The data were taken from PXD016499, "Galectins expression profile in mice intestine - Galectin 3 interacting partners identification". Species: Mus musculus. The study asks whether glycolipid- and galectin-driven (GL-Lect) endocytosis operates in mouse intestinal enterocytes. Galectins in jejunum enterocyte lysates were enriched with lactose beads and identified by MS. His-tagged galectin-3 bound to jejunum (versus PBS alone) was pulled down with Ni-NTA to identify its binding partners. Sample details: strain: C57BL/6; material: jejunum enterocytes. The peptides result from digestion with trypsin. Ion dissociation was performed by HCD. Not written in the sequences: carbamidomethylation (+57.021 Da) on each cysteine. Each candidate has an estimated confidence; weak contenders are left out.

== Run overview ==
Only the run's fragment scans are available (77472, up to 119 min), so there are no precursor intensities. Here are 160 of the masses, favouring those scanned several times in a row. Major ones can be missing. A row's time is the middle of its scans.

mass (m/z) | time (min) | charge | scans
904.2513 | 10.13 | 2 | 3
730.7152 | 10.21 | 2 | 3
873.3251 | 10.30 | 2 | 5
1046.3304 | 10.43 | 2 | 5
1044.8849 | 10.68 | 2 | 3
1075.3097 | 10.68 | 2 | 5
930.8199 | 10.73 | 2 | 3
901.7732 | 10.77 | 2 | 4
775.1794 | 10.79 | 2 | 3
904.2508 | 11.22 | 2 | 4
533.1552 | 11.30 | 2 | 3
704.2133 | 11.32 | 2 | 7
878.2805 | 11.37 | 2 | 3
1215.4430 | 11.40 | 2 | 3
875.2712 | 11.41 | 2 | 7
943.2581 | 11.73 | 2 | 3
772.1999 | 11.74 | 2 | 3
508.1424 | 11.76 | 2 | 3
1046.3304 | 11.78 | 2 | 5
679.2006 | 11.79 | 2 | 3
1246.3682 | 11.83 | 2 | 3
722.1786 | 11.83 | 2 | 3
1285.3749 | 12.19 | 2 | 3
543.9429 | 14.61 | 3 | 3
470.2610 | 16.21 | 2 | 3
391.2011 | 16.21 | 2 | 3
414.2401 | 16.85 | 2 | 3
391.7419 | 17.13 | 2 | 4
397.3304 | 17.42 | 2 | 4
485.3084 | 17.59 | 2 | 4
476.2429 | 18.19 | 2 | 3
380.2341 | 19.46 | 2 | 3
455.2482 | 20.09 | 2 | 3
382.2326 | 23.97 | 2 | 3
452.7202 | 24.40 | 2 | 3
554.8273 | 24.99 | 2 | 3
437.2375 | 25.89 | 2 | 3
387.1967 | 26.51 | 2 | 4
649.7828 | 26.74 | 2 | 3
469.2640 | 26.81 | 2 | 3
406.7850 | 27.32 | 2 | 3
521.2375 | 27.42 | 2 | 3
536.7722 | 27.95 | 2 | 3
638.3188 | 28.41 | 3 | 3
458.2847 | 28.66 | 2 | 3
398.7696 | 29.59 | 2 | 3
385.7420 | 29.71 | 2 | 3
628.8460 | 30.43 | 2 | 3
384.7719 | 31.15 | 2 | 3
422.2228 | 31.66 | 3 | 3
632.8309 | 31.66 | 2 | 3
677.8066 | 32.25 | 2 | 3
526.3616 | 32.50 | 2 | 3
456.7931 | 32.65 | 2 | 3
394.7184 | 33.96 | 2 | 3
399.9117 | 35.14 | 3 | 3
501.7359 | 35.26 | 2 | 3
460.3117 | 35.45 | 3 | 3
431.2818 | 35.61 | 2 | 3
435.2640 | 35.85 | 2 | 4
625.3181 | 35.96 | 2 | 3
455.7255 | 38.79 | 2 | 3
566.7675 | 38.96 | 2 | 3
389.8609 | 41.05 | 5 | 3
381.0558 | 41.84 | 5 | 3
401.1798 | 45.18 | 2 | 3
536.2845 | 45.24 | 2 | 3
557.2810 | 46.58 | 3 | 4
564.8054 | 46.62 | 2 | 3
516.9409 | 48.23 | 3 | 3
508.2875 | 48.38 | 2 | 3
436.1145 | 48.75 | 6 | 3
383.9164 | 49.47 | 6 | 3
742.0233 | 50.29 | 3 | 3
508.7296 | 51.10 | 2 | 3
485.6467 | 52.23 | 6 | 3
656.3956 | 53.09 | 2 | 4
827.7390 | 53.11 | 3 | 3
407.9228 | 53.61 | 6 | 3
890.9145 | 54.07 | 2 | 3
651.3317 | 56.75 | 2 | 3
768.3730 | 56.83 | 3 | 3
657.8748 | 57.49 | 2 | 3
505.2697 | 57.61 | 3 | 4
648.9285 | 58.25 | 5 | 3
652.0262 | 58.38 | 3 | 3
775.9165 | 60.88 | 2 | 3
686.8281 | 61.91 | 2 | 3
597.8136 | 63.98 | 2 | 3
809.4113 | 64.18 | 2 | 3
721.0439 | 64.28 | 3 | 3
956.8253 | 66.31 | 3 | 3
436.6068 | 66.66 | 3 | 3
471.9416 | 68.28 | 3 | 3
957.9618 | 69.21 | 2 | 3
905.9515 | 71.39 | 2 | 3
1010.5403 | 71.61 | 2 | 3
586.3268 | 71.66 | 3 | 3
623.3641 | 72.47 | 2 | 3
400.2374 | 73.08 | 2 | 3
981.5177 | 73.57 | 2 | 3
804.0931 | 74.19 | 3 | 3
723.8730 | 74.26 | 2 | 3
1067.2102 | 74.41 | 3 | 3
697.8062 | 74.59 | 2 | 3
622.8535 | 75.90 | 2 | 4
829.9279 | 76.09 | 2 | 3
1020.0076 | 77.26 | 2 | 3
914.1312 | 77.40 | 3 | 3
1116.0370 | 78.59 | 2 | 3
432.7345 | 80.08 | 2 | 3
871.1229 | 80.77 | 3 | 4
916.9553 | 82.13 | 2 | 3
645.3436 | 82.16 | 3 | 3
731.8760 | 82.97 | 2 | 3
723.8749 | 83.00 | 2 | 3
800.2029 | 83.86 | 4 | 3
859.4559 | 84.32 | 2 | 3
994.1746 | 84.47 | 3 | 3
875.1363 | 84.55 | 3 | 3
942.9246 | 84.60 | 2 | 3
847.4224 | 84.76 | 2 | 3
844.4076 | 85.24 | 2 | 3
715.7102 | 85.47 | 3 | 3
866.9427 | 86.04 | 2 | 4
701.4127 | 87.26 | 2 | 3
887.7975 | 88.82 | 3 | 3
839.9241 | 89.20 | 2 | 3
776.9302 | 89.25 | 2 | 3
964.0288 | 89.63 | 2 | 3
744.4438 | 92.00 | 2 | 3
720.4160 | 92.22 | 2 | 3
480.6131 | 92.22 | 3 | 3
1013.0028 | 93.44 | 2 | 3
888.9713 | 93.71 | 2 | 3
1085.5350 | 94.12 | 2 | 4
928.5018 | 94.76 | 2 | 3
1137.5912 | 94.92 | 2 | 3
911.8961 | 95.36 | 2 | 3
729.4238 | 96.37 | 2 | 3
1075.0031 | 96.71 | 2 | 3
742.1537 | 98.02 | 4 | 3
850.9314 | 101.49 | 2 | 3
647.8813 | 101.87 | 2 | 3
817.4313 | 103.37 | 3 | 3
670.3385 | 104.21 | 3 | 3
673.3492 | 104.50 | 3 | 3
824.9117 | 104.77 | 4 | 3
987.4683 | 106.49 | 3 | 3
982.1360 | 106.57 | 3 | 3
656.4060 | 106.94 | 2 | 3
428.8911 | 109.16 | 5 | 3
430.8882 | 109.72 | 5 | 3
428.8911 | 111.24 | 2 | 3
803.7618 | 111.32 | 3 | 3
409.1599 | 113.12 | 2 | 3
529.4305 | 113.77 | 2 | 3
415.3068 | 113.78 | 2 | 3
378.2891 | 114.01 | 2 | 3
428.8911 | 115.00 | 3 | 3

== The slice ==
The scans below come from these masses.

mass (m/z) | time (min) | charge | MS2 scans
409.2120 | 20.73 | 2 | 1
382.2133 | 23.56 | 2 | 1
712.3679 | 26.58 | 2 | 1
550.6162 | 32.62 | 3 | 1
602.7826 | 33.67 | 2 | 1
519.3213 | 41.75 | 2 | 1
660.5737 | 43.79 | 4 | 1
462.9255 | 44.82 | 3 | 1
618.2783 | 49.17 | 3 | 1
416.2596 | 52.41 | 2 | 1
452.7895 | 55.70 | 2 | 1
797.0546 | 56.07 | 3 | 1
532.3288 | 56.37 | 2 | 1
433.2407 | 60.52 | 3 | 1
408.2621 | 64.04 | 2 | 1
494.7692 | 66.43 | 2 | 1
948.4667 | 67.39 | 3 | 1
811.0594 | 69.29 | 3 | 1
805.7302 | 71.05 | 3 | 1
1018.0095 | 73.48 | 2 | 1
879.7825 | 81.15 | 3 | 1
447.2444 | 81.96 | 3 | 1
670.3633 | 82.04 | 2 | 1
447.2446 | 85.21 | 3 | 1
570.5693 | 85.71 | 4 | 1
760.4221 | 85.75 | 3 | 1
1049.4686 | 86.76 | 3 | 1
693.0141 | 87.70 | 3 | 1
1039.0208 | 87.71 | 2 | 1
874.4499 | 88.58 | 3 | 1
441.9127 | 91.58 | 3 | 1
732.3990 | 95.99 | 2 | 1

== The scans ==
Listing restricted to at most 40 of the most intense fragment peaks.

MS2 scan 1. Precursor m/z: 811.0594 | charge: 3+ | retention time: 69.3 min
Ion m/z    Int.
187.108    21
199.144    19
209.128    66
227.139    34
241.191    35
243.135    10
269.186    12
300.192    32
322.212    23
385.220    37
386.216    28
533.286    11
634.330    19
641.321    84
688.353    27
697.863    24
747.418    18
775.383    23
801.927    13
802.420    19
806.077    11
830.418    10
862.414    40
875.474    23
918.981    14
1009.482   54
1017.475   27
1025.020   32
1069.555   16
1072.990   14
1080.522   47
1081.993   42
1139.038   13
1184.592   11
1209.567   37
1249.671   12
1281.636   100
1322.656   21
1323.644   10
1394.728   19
Ranking:
- [Acetyl]-LLEGEESRLESGMQNMSIHTK (30%)
Fragment matches: a(2) at 241.191, b(2) at 269.186, y(3) at 385.220, y(7) at 830.418, y(18)++ at 1017.475, b(9) at 1069.555, y(19)-H2O++ at 1072.990, y(19)++ at 1081.993

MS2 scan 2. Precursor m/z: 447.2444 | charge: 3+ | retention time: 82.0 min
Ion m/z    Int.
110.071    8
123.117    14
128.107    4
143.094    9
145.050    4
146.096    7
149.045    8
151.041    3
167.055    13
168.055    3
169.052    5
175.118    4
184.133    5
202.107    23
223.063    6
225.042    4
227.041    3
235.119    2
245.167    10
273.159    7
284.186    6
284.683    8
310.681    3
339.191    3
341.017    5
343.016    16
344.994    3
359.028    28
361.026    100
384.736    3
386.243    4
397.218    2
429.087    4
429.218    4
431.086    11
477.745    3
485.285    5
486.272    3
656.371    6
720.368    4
Ranking:
- [Delta:H(2)C(2)]-VFIPHGLIM[Oxidation]DR (40%)
Fragment matches: immonium H at 110.071, y(1) at 175.118, a(2) at 245.167, b(2) at 273.159, b(5)++ at 310.681, b(6)++ at 339.191, b(3) at 386.243, y(7)-CH4SO++ at 397.218, y(7)++ at 429.218, y(8)++ at 477.745, y(6)-CH4SO at 656.371, y(6) at 720.368

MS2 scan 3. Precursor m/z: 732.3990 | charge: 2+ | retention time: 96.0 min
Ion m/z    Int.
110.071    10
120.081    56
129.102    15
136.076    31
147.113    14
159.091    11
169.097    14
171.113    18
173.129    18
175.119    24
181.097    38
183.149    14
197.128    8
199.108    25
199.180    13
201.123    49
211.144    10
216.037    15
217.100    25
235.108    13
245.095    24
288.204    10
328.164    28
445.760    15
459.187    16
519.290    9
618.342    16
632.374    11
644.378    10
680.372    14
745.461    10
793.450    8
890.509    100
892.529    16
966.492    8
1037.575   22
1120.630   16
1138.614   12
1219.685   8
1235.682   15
Ranking:
- DIPTFPLSSAFIR (99%)
Fragment matches: immonium F at 120.081, internal-PT-CO at 171.113, y(1) at 175.119, internal-PT-H2O at 181.097, internal-IP-CO at 183.149, internal-PT at 199.108, a(2) at 201.123, internal-IP at 211.144, y(2) at 288.204, y(8)++ at 445.760, y(9)++ at 519.290, y(11)++ at 618.342, y(6) at 680.372, y(7) at 793.450, y(8) at 890.509, y(9) at 1037.575, y(10)-H2O at 1120.630, y(10) at 1138.614, y(11) at 1235.682

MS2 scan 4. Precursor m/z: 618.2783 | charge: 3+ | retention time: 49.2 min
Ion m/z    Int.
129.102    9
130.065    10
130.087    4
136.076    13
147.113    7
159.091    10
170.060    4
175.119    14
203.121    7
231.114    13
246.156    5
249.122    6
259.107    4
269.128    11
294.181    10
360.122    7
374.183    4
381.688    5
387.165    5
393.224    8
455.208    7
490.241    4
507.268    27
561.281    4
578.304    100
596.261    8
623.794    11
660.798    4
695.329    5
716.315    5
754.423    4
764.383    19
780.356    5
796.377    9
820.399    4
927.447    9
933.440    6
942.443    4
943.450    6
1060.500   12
Ranking:
- EFQQSNWHTVGCGFR (90%)
Fragment matches: immonium W at 159.091, y(1) at 175.119, a(2) at 249.122, b(2)-H2O at 259.107, b(3)-H2O at 387.165, y(5) at 596.261, y(11)++ at 660.798, y(6) at 695.329, y(12)-NH3++ at 716.315, y(7) at 796.377, y(8) at 933.440

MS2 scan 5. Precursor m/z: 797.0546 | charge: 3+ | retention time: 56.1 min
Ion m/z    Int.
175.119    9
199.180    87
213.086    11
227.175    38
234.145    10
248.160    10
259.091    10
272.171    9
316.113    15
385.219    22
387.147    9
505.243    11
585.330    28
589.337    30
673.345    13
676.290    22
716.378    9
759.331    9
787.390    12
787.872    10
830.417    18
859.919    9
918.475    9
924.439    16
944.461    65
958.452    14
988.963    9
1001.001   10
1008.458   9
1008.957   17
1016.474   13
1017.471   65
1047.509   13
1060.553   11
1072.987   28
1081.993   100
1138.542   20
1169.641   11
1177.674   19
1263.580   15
Ranking:
- LLEGEESRLESGMQNMSIHTK (99%)
Fragment matches: a(2) at 199.180, b(2) at 227.175, y(2) at 248.160, internal-EE at 259.091, internal-EGE at 316.113, y(3) at 385.219, y(5) at 585.330, y(6) at 716.378, y(7) at 830.417, y(15)++ at 859.919, y(16)++ at 924.439, y(17)++ at 988.963, y(18)-H2O++ at 1008.458, y(18)-NH3++ at 1008.957, y(18)++ at 1017.471, y(19)-H2O++ at 1072.987, y(19)++ at 1081.993, y(20)++ at 1138.542

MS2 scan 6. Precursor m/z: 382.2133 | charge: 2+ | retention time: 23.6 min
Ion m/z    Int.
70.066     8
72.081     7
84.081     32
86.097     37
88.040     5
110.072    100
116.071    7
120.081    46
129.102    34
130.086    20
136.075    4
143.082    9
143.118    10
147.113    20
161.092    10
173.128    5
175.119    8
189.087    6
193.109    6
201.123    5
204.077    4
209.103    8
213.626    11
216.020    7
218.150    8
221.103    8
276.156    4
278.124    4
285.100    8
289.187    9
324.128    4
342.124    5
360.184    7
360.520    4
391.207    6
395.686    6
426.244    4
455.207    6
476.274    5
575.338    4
Ranking:
- STVSIEK (95%)
Fragment matches: immonium V at 72.081, immonium K-NH3 at 84.081, immonium L/I at 86.097, y(1)-H2O at 129.102, y(1)-NH3 at 130.086, y(1) at 147.113, a(2) at 161.092, b(2) at 189.087, y(2) at 276.156, y(4) at 476.274, y(5) at 575.338
Further peaks fit a co-eluting peptide: HM[Oxidation]GLFDHAAK, charge 3, m/z 381.52; its peaks: y(2) at 218.150, b(2) at 285.100, y(3) at 289.187, b(3) at 342.124, y(4) at 426.244, b(4) at 455.207

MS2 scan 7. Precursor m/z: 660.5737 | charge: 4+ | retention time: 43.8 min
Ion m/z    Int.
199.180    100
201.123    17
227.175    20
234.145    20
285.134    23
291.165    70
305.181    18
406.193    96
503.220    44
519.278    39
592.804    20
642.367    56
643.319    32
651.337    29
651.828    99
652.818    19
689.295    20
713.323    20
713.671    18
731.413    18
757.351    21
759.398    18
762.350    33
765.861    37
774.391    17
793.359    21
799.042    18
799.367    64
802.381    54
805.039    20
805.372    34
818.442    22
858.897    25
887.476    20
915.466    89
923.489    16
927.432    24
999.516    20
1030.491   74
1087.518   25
Ranking:
- LIQFHFHWGSSDGQGSEHTVNKK (90%)
Fragment matches: a(2) at 199.180, b(2) at 227.175, y(11)++ at 592.804, y(19)+++ at 713.323, y(15)-NH3++ at 757.351, y(20)+++ at 762.350, y(15)++ at 765.861, y(21)+++ at 805.039, y(21)+++ iso1 at 805.372, y(16)++ at 858.897, b(7) at 923.489, y(17)++ at 927.432, y(9) at 999.516

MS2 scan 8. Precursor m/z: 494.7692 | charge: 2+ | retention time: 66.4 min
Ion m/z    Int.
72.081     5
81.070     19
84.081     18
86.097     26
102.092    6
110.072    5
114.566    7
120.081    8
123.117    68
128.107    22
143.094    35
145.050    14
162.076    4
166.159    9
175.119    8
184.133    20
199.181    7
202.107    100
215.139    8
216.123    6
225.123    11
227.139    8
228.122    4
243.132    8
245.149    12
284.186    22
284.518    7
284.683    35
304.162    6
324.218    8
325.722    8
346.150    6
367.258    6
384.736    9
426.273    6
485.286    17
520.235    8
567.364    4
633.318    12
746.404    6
Ranking:
- [Acetyl]-LSILSEER (70%)
Fragment matches: immonium L/I at 86.097, a(1) at 128.107, y(1) at 175.119, a(2) at 215.139, b(2)-H2O at 225.123, b(2) at 243.132, y(2) at 304.162, y(4) at 520.235, y(5) at 633.318, y(6) at 746.404

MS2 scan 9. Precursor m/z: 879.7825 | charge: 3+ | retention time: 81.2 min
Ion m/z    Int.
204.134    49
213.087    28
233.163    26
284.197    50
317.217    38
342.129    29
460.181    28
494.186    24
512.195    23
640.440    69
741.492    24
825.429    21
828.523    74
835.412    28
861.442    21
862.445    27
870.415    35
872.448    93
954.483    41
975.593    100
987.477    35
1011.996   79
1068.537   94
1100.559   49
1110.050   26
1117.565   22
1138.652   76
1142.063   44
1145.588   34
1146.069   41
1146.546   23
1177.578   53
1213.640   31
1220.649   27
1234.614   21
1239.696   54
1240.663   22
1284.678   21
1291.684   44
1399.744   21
Ranking:
- GILAM[Oxidation]LDEECLRPGVVSDSTFLAK (90%)
Fragment matches: b(3) at 284.197, y(15)++ at 825.429, y(17)++ at 954.483, y(18)++ at 1011.996, y(19)++ at 1068.537, y(20)-CH4SO++ at 1110.050, y(20)++ at 1142.063, y(21)++ at 1177.578, y(12) at 1220.649

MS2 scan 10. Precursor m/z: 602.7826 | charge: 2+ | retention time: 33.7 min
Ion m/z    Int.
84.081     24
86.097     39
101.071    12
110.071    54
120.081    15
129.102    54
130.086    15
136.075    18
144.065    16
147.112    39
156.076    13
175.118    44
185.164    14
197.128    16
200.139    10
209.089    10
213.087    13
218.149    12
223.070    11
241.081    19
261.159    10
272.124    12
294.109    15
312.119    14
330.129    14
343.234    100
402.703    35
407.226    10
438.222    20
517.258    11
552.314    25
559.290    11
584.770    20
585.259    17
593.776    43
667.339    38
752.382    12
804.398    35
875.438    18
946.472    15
Ranking:
- [Acetyl]-ESAAHDYTLR (80%)
Fragment matches: immonium L/I at 86.097, immonium H at 110.071, immonium Y at 136.075, a(1) at 144.065, y(1) at 175.118, b(2)-H2O at 241.081, b(3)-H2O at 312.119, b(3) at 330.129, y(6)++ at 402.703, y(7)++ at 438.222, y(9)++ at 517.258, y(4) at 552.314, parent-H2O++ at 593.776, y(5) at 667.339, y(6) at 804.398, y(7) at 875.438, y(8) at 946.472

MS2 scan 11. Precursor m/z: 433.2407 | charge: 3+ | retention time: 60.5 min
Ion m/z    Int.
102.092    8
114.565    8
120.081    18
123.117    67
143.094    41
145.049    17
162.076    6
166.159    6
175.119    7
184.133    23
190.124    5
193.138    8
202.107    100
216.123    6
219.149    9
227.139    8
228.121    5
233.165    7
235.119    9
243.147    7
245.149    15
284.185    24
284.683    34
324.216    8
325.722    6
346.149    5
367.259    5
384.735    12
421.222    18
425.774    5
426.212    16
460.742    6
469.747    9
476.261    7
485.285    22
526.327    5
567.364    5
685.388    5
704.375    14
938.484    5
Ranking:
- VFIPHGLIMDR (90%)
Fragment matches: immonium F at 120.081, y(1) at 175.119, a(2) at 219.149, y(7)++ at 421.222, y(8)-H2O++ at 460.742, y(8)++ at 469.747, y(6) at 704.375, y(8) at 938.484

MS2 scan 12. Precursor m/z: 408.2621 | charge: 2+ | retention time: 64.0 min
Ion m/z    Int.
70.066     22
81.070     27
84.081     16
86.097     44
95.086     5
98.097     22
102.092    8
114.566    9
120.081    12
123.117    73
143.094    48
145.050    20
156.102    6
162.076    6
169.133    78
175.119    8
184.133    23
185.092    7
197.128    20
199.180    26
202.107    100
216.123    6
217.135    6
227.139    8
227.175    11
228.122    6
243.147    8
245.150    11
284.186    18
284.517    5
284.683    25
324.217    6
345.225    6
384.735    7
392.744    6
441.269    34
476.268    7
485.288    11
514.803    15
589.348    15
Ranking:
- ILLMGLR (90%)
Fragment matches: immonium L/I at 86.097, y(1) at 175.119, a(2) at 199.180, b(2) at 227.175, y(3) at 345.225, y(4) at 476.268, y(5) at 589.348

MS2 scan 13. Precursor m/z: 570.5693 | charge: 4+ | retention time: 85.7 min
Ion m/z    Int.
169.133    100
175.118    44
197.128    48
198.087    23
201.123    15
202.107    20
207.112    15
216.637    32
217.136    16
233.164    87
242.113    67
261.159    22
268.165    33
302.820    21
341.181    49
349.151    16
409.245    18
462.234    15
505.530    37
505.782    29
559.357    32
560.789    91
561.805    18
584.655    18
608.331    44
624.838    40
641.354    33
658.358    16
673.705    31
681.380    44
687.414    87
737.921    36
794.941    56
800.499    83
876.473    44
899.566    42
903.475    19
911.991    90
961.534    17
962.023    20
Ranking:
- LFPVAYNLIKPFLSEDTRR (99%)
Fragment matches: internal-PV-CO at 169.133, y(1) at 175.118, internal-PV at 197.128, internal-LS at 201.123, y(3)++ at 216.637, a(2) at 233.164, b(2) at 261.159, internal-PVA at 268.165, internal-AYN at 349.151, internal-AYNL at 462.234, y(17)++++ at 505.530, y(17)++++ iso1 at 505.782, y(9)++ at 560.789, y(14)+++ at 584.655, y(15)+++ at 608.331, y(10)++ at 624.838, y(16)+++ at 641.354, internal-PVAYNL at 658.358, y(17)+++ at 673.705, y(11)++ at 681.380, y(12)++ at 737.921, y(13)++ at 794.941, y(14)++ at 876.473, y(15)-NH3++ at 903.475, y(15)++ at 911.991, y(16)++ at 961.534

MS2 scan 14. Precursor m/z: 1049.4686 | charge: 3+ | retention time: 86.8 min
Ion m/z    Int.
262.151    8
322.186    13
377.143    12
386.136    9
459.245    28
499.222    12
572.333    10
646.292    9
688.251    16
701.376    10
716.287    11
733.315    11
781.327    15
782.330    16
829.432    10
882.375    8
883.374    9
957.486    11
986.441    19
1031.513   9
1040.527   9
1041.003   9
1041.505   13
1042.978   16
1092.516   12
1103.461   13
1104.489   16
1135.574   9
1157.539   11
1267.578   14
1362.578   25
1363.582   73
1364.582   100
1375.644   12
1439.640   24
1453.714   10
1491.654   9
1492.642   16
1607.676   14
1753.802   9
Ranking:
- EAEDNFQEVLSMSNLGDYM[Oxidation]QQEIHFR (90%)
Fragment matches: y(2) at 322.186, y(3) at 459.245, y(4) at 572.333, b(6)-H2O at 688.251, y(5) at 701.376, y(6) at 829.432, y(7) at 957.486, y(16)++ at 986.441, y(8)-CH4SO at 1040.527, y(17)++ at 1042.978, y(18)++ at 1092.516, y(9) at 1267.578, y(10)-H2O at 1364.582, y(11)-CH4SO at 1375.644, y(11) at 1439.640, y(14) at 1753.802
Further peaks fit a co-eluting peptide: DFNLDGAPYGYTPFCDSR, charge 2, m/z 1047.95; its peaks: y(2) at 262.151, b(3) at 377.143, b(7) at 733.315, y(6) at 781.327, y(7) at 882.375, y(11) at 1362.578

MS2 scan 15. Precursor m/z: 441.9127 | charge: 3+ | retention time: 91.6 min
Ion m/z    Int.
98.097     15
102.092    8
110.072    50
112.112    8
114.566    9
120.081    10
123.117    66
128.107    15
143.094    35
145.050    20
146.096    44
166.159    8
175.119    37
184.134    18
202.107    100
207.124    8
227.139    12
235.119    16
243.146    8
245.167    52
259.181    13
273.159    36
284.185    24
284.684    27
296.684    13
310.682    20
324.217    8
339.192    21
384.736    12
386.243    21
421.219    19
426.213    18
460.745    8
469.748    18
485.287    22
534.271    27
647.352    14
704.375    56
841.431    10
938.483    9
Compared with scan 11, the neutral mass is about 26.02 Da heavier. Shared peaks include scan 11's y(1), y(6), y(7)++, y(8) and y(8)++.
Ranking:
- [Delta:H(2)C(2)]-VFIPHGLIMDR (85%)
Fragment matches: a(1) at 98.097, immonium H at 110.072, immonium F at 120.081, y(1) at 175.119, internal-PH-CO at 207.124, internal-PH at 235.119, a(2) at 245.167, b(2) at 273.159, b(5)++ at 310.682, b(6)++ at 339.192, b(3) at 386.243, y(7)++ at 421.219, y(8)-H2O++ at 460.745, y(8)++ at 469.748, y(4) at 534.271, y(5) at 647.352, y(6) at 704.375, y(7) at 841.431, y(8) at 938.483

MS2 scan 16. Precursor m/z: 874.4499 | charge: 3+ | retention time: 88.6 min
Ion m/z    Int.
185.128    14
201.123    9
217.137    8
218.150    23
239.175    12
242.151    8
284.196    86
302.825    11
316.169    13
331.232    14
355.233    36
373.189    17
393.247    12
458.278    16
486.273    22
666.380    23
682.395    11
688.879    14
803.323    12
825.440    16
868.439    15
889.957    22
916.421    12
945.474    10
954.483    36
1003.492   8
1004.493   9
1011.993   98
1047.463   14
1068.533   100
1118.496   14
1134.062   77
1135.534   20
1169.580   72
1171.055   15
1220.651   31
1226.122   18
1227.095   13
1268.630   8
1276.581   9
Compared with scan 9, the neutral mass is about 16.00 Da lighter. Shared peaks include scan 9's b(3), y(12), y(15)++, y(17)++, y(18)++ and y(19)++. Shifted by that mass, divided by the ion's charge: scan 9's y(20)++ to 1134.062, y(21)++ to 1169.580.
Ranking:
- GILAMLDEECLRPGVVSDSTFLAK (99%)
Fragment matches: internal-LA at 185.128, y(2)-NH3 at 201.123, y(2) at 218.150, b(3) at 284.196, internal-LAM at 316.169, y(3) at 331.232, b(4) at 355.233, a(5) at 458.278, b(5) at 486.273, y(6) at 666.380, y(13)++ at 688.879, y(15)++ at 825.440, y(8) at 868.439, y(16)++ at 889.957, y(17)-H2O++ at 945.474, y(17)++ at 954.483, y(18)++ at 1011.993, y(19)++ at 1068.533, y(20)++ at 1134.062, y(21)++ at 1169.580, y(12) at 1220.651, y(22)++ at 1226.122

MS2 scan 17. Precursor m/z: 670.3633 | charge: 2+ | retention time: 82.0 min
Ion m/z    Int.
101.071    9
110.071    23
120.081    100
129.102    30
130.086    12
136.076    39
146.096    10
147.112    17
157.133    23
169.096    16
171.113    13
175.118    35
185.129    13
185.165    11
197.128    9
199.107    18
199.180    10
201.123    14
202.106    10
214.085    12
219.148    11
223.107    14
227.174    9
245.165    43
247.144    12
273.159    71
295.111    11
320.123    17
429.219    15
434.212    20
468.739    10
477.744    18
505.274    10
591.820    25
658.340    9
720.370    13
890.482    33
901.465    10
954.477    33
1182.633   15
Relative to scan 15, the neutral mass is about 16.00 Da heavier. Recurring here: scan 15's b(2) and y(1). Shifted by that mass, divided by the ion's charge: that scan's y(6) to 720.370, y(7)++ to 429.219, y(8) to 954.477, y(8)++ to 477.744.
Ranking:
- [Delta:H(2)C(2)]-VFIPHGLIM[Oxidation]DR (80%)
Fragment matches: immonium H at 110.071, immonium F at 120.081, internal-GL at 171.113, y(1) at 175.118, internal-LI-CO at 199.180, internal-LI at 227.174, a(2) at 245.165, b(2) at 273.159, y(7)++ at 429.219, y(8)-H2O++ at 468.739, y(8)++ at 477.744, y(6) at 720.370, y(8)-CH4SO at 890.482, y(8) at 954.477

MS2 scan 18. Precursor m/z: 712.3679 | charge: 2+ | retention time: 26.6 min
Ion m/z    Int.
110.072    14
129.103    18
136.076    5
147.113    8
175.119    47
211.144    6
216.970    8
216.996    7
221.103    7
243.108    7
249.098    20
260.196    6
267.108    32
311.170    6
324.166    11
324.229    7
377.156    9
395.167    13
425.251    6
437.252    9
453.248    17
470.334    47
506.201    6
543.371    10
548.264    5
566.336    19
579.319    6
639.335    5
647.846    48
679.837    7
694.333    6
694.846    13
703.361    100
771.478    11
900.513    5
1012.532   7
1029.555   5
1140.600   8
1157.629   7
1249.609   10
Ranking:
- EHQEEVEVLRR (99%)
Fragment matches: immonium H at 110.072, y(1) at 175.119, b(2)-H2O at 249.098, b(2) at 267.108, b(3)-H2O at 377.156, b(3) at 395.167, b(4)-H2O at 506.201, y(4) at 543.371, y(9)++ at 579.319, y(10)-NH3++ at 639.335, y(10)++ at 647.846, parent-H2O++ at 703.361, y(6) at 771.478, y(7) at 900.513, y(8)-NH3 at 1012.532, y(8) at 1029.555, y(9)-NH3 at 1140.600, y(9) at 1157.629, b(10) at 1249.609

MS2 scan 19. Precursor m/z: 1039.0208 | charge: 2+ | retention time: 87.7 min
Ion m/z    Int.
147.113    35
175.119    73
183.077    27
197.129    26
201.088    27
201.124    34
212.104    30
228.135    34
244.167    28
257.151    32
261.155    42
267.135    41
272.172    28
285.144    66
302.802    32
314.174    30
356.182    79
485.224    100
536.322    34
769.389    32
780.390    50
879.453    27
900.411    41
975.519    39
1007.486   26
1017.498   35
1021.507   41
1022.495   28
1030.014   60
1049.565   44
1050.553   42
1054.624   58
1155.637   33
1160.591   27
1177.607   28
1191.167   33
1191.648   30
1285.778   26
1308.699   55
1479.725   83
Ranking:
- [Acetyl]-LEAELGNMQGLVEDFKNK (90%)
Fragment matches: y(1) at 147.113, internal-EA-H2O at 183.077, internal-EA at 201.088, a(2) at 257.151, y(2) at 261.155, b(2)-H2O at 267.135, b(2) at 285.144, b(3) at 356.182, b(4) at 485.224, y(4) at 536.322, y(6) at 780.390, y(7) at 879.453, b(8) at 900.411, y(8)-NH3 at 975.519, parent-H2O++ at 1030.014, y(9) at 1049.565, y(10)-NH3 at 1160.591, y(10) at 1177.607, y(13) at 1479.725

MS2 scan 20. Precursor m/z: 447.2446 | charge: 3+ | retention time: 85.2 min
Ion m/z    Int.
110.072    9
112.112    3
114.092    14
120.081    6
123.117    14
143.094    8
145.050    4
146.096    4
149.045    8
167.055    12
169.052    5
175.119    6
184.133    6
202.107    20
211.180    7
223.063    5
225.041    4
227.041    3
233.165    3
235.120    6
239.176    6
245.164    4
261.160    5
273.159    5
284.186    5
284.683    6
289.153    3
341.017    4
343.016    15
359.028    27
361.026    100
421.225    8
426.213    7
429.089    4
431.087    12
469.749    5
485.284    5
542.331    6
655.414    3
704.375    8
Relative to scan 11, the neutral mass is about 42.01 Da heavier. The peaks in common include scan 11's y(1), y(6), y(7)++ and y(8)++.
Ranking:
- [Acetyl]-VFIPHGLIMDR (65%)
Fragment matches: immonium H at 110.072, a(1) at 114.092, immonium F at 120.081, y(1) at 175.119, a(2) at 261.160, b(2) at 289.153, y(7)++ at 421.225, y(8)++ at 469.749, y(6) at 704.375

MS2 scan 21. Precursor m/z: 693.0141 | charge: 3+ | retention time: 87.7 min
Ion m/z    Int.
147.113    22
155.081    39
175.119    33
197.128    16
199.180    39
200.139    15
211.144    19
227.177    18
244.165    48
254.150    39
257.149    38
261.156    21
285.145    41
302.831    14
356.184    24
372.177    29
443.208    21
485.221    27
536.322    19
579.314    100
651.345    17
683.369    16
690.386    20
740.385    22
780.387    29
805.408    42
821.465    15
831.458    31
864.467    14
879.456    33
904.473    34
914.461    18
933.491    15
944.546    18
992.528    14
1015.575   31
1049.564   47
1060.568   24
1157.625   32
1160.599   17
The same neutral mass as scan 19, in a different charge state and at about the same time. Recurring here: scan 19's b(3), b(4), y(1), y(2), y(4), y(6), y(7) and y(9).
Ranking:
- [Acetyl]-LEAELGNMQGLVEDFKNK (90%)
Fragment matches: y(1) at 147.113, a(2) at 257.149, y(2) at 261.156, b(2) at 285.145, b(3) at 356.184, b(4) at 485.221, y(4) at 536.322, y(5) at 651.345, y(6) at 780.387, y(7) at 879.456, y(9) at 1049.564, y(10)-NH3 at 1160.599

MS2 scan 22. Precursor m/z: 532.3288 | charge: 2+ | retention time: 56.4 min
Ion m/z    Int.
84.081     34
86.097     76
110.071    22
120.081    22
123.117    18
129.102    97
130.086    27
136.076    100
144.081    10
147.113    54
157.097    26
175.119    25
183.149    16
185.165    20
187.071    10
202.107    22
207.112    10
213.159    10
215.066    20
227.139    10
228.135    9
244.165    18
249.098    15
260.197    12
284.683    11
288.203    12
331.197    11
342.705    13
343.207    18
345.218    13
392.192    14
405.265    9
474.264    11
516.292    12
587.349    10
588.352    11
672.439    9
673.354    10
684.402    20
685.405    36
Ranking:
- [Delta:H(2)C(2)]-LDHVVTIIK (85%)
Fragment matches: immonium K-NH3 at 84.081, immonium L/I at 86.097, immonium H at 110.071, y(1)-H2O at 129.102, y(1)-NH3 at 130.086, y(1) at 147.113, a(2) at 227.139, y(2) at 260.197, b(3) at 392.192, y(7)++ at 405.265, b(6)-H2O at 673.354

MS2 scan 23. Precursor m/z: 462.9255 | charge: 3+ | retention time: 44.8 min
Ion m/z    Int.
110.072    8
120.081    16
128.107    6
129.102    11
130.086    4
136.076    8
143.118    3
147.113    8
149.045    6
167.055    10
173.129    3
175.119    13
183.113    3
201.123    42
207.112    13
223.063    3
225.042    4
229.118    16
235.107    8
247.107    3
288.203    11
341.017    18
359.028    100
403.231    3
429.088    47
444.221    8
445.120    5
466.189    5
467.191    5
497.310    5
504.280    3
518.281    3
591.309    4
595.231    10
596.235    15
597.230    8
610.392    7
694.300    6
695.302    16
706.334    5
Ranking:
- KPAISLADSTDLR (90%)
Fragment matches: y(1) at 175.119, y(2) at 288.203, y(3) at 403.231, b(5) at 497.310, y(4) at 504.280, y(5) at 591.309, b(6) at 610.392, y(6) at 706.334

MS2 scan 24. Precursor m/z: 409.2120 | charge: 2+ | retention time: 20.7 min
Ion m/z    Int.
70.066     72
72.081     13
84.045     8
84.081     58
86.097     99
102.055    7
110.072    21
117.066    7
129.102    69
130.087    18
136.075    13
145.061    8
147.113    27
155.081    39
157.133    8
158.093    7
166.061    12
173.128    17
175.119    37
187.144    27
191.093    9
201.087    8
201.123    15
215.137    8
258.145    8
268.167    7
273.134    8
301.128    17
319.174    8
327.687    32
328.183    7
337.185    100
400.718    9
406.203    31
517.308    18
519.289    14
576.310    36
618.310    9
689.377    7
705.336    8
Ranking:
- GSPGLSSGR (99%)
Fragment matches: immonium P at 70.066, immonium L/I at 86.097, a(2) at 117.066, b(2) at 145.061, internal-PG at 155.081, y(1)-NH3 at 158.093, internal-LS-CO at 173.128, y(1) at 175.119, internal-LS at 201.123, internal-GLS at 258.145, internal-PGL at 268.167, y(3) at 319.174, y(7)-H2O++ at 328.183, y(7)++ at 337.185, y(4) at 406.203, y(5) at 519.289, y(6) at 576.310

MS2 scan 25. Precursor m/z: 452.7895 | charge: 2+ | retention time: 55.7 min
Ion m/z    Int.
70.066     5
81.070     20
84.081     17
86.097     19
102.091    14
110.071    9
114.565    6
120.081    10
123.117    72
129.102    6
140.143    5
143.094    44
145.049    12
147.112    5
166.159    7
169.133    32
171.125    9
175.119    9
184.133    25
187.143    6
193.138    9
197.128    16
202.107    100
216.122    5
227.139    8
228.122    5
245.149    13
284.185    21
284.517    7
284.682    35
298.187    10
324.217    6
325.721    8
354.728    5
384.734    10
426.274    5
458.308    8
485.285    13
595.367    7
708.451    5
Ranking:
- [Delta:H(2)C(2)]-AVLHVALR (45%)
Fragment matches: a(1) at 70.066, immonium L/I at 86.097, immonium H at 110.071, a(2) at 169.133, y(1) at 175.119, b(2) at 197.128, y(5)++ at 298.187, y(6)++ at 354.728, y(4) at 458.308, y(5) at 595.367, y(6) at 708.451

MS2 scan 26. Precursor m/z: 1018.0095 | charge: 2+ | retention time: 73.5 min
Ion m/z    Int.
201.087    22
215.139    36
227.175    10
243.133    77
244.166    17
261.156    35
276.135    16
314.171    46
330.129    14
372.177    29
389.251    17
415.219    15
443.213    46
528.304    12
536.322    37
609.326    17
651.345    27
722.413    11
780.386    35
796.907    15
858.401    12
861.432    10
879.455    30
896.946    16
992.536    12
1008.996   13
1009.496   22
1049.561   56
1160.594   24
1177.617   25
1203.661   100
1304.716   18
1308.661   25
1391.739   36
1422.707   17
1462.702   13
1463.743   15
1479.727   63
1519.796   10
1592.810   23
Compared with scan 21, this peptide measures about 42.02 Da lighter. Recurring here: that scan's y(2), y(4), y(5), y(6), y(7) and y(9). Shifted by that mass: that scan's b(2) to 243.133, b(3) to 314.171, b(4) to 443.213.
Ranking:
- LEAELGNMQGLVEDFKNK (99%)
Fragment matches: internal-EA at 201.087, a(2) at 215.139, b(2) at 243.133, y(2) at 261.156, b(3) at 314.171, internal-EAE at 330.129, y(3) at 389.251, a(4) at 415.219, b(4) at 443.213, y(4) at 536.322, y(5) at 651.345, y(6) at 780.386, y(14)++ at 796.907, b(8) at 858.401, y(15)++ at 861.432, y(7) at 879.455, y(16)++ at 896.946, y(8) at 992.536, parent-NH3++ at 1009.496, y(9) at 1049.561, y(10)-NH3 at 1160.594, y(10) at 1177.617, y(11) at 1308.661, y(12) at 1422.707, y(13)-NH3 at 1462.702, y(13) at 1479.727, y(14) at 1592.810

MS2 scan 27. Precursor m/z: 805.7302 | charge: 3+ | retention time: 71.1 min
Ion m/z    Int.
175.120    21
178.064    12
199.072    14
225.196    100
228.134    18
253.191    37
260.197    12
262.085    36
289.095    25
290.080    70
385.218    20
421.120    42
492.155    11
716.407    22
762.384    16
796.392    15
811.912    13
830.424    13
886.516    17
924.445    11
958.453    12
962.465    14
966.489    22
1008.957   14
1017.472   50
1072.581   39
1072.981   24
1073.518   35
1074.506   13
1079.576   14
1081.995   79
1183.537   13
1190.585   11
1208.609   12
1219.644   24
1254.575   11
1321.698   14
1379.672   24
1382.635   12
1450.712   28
Ranking:
- [Delta:H(2)C(2)]-LLEGEESRLESGMQNMSIHTK (30%)
Fragment matches: a(2) at 225.196, b(2) at 253.191, y(3) at 385.218, y(7) at 830.424, y(16)++ at 924.445, y(18)-NH3++ at 1008.957, y(18)++ at 1017.472, y(19)-H2O++ at 1072.981, y(19)++ at 1081.995

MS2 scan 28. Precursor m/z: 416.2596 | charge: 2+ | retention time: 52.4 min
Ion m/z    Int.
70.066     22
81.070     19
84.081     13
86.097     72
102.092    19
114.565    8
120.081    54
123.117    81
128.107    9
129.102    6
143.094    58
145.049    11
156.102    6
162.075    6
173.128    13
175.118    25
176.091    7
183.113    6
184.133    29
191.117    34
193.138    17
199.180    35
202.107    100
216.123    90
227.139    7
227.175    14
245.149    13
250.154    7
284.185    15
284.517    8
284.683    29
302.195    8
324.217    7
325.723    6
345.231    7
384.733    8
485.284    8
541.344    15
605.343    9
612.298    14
Against scan 12, this peptide measures about 16.00 Da heavier. Recurring here: scan 12's b(2), y(1) and y(3). Moved by the same mass: that scan's y(5) to 605.343.
Ranking:
- ILLM[Oxidation]GLR (95%)
Fragment matches: immonium L/I at 86.097, y(1) at 175.118, a(2) at 199.180, b(2) at 227.175, y(3) at 345.231, y(5)-CH4SO at 541.344, y(5) at 605.343

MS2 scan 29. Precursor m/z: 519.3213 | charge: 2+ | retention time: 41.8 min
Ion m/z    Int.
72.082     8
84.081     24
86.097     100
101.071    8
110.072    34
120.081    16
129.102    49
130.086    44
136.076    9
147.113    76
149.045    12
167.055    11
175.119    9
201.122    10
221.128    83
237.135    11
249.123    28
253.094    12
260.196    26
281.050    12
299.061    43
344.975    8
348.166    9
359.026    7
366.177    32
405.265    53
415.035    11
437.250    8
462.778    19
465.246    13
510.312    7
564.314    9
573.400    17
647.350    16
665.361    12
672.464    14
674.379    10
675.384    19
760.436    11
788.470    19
Against scan 22, the neutral mass is about 26.02 Da lighter. Recurring here: scan 22's y(1), y(2) and y(7)++. Moved by the same mass: scan 22's b(3) to 366.177.
Ranking:
- LDHVVTIIK (99%)
Fragment matches: immonium V at 72.082, immonium K-NH3 at 84.081, immonium L/I at 86.097, immonium H at 110.072, y(1)-H2O at 129.102, y(1)-NH3 at 130.086, y(1) at 147.113, a(2) at 201.122, internal-HV at 237.135, internal-DH at 253.094, y(2) at 260.196, b(3)-H2O at 348.166, b(3) at 366.177, y(7)++ at 405.265, a(4) at 437.250, y(8)++ at 462.778, b(4) at 465.246, parent-H2O++ at 510.312, b(5) at 564.314, y(5) at 573.400, b(6)-H2O at 647.350, b(6) at 665.361, y(6) at 672.464, b(7)-H2O at 760.436

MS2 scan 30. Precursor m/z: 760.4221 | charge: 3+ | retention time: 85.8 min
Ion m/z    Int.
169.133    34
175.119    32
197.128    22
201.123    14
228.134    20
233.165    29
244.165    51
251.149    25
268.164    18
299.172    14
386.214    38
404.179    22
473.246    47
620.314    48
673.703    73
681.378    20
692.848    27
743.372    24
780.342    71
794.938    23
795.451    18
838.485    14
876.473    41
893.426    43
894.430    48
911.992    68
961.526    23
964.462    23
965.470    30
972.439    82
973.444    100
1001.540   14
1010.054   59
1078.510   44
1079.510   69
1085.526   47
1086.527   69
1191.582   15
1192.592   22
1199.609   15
Same neutral mass as scan 13, in a different charge state and at about the same time. The peaks in common include that scan's y(1), y(11)++, y(13)++, y(14)++, y(15)++, y(16)++ and y(17)+++.
Ranking:
- LFPVAYNLIKPFLSEDTRR (90%)
Fragment matches: y(1) at 175.119, a(2) at 233.165, internal-PVA at 268.164, y(17)+++ at 673.703, y(11)++ at 681.378, y(13)++ at 794.938, y(14)++ at 876.473, y(15)++ at 911.992, y(16)++ at 961.526, y(17)-NH3++ at 1001.540, y(17)++ at 1010.054
Further peaks fit a co-eluting peptide: HLYTLDGGDIINALCFSPNR, charge 3, m/z 759.38; its peaks: b(2) at 251.149, y(3) at 386.214, y(4) at 473.246, y(5) at 620.314, b(6) at 743.372, y(6) at 780.342, y(7) at 893.426, y(8) at 964.462, b(9) at 972.439, y(9) at 1078.510, b(10) at 1085.526

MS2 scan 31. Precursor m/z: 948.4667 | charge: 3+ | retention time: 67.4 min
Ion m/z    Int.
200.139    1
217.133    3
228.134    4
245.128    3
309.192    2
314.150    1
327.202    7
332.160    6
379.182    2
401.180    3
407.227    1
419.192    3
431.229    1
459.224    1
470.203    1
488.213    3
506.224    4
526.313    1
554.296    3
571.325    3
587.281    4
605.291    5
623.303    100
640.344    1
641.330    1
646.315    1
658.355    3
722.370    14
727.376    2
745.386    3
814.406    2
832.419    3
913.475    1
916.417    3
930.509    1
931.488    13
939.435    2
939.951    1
Ranking:
- NPAVVLHGYEAVKEAFTDHGEEFAGR (55%)
- EQLSLQGPEAYYYLNQGGACRLQGK (10%)
Fragment matches for the first candidate: b(14)-H2O++ at 745.386

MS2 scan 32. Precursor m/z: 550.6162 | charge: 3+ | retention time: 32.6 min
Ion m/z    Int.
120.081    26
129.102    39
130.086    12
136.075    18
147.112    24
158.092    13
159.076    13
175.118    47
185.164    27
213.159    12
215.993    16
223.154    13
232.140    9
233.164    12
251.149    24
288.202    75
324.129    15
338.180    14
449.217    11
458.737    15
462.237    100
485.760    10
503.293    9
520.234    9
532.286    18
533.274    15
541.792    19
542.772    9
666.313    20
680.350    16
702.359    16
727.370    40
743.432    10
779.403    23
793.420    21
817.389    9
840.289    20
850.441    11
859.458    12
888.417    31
Ranking:
- [Acetyl]-RNVLSDSRPASYSR (30%)
Fragment matches: immonium Y at 136.075, y(1)-NH3 at 158.092, y(1) at 175.118, y(8)++ at 462.237, b(8)++ at 485.760, b(6) at 727.370

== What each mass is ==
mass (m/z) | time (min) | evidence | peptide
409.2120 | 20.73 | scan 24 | GSPGLSSGR
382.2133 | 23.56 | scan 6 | STVSIEK
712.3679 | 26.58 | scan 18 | EHQEEVEVLRR
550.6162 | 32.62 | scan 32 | [Acetyl]-RNVLSDSRPASYSR (only a guess)
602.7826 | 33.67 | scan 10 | [Acetyl]-ESAAHDYTLR (uncertain)
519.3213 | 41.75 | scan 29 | LDHVVTIIK
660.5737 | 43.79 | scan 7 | LIQFHFHWGSSDGQGSEHTVNKK
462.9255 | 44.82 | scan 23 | KPAISLADSTDLR
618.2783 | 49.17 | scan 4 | EFQQSNWHTVGCGFR
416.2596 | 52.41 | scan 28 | ILLM[Oxidation]GLR
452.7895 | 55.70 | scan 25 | [Delta:H(2)C(2)]-AVLHVALR (only a guess)
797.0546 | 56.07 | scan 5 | LLEGEESRLESGMQNMSIHTK
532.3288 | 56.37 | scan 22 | [Delta:H(2)C(2)]-LDHVVTIIK
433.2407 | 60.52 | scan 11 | VFIPHGLIMDR
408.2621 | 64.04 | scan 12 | ILLMGLR
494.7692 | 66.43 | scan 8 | [Acetyl]-LSILSEER (uncertain)
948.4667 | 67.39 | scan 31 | NPAVVLHGYEAVKEAFTDHGEEFAGR (uncertain)
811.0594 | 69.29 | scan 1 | [Acetyl]-LLEGEESRLESGMQNMSIHTK (only a guess)
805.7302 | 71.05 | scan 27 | [Delta:H(2)C(2)]-LLEGEESRLESGMQNMSIHTK (only a guess)
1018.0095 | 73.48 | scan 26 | LEAELGNMQGLVEDFKNK
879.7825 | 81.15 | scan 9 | GILAM[Oxidation]LDEECLRPGVVSDSTFLAK
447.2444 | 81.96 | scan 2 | [Delta:H(2)C(2)]-VFIPHGLIM[Oxidation]DR (only a guess)
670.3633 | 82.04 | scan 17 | [Delta:H(2)C(2)]-VFIPHGLIM[Oxidation]DR (uncertain)
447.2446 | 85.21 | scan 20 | [Acetyl]-VFIPHGLIMDR (uncertain)
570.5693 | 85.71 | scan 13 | LFPVAYNLIKPFLSEDTRR
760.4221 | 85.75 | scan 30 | LFPVAYNLIKPFLSEDTRR
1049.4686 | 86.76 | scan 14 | EAEDNFQEVLSMSNLGDYM[Oxidation]QQEIHFR
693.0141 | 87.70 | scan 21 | [Acetyl]-LEAELGNMQGLVEDFKNK
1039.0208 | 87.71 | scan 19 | [Acetyl]-LEAELGNMQGLVEDFKNK
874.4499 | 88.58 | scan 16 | GILAMLDEECLRPGVVSDSTFLAK
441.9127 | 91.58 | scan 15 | [Delta:H(2)C(2)]-VFIPHGLIMDR
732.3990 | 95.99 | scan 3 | DIPTFPLSSAFIR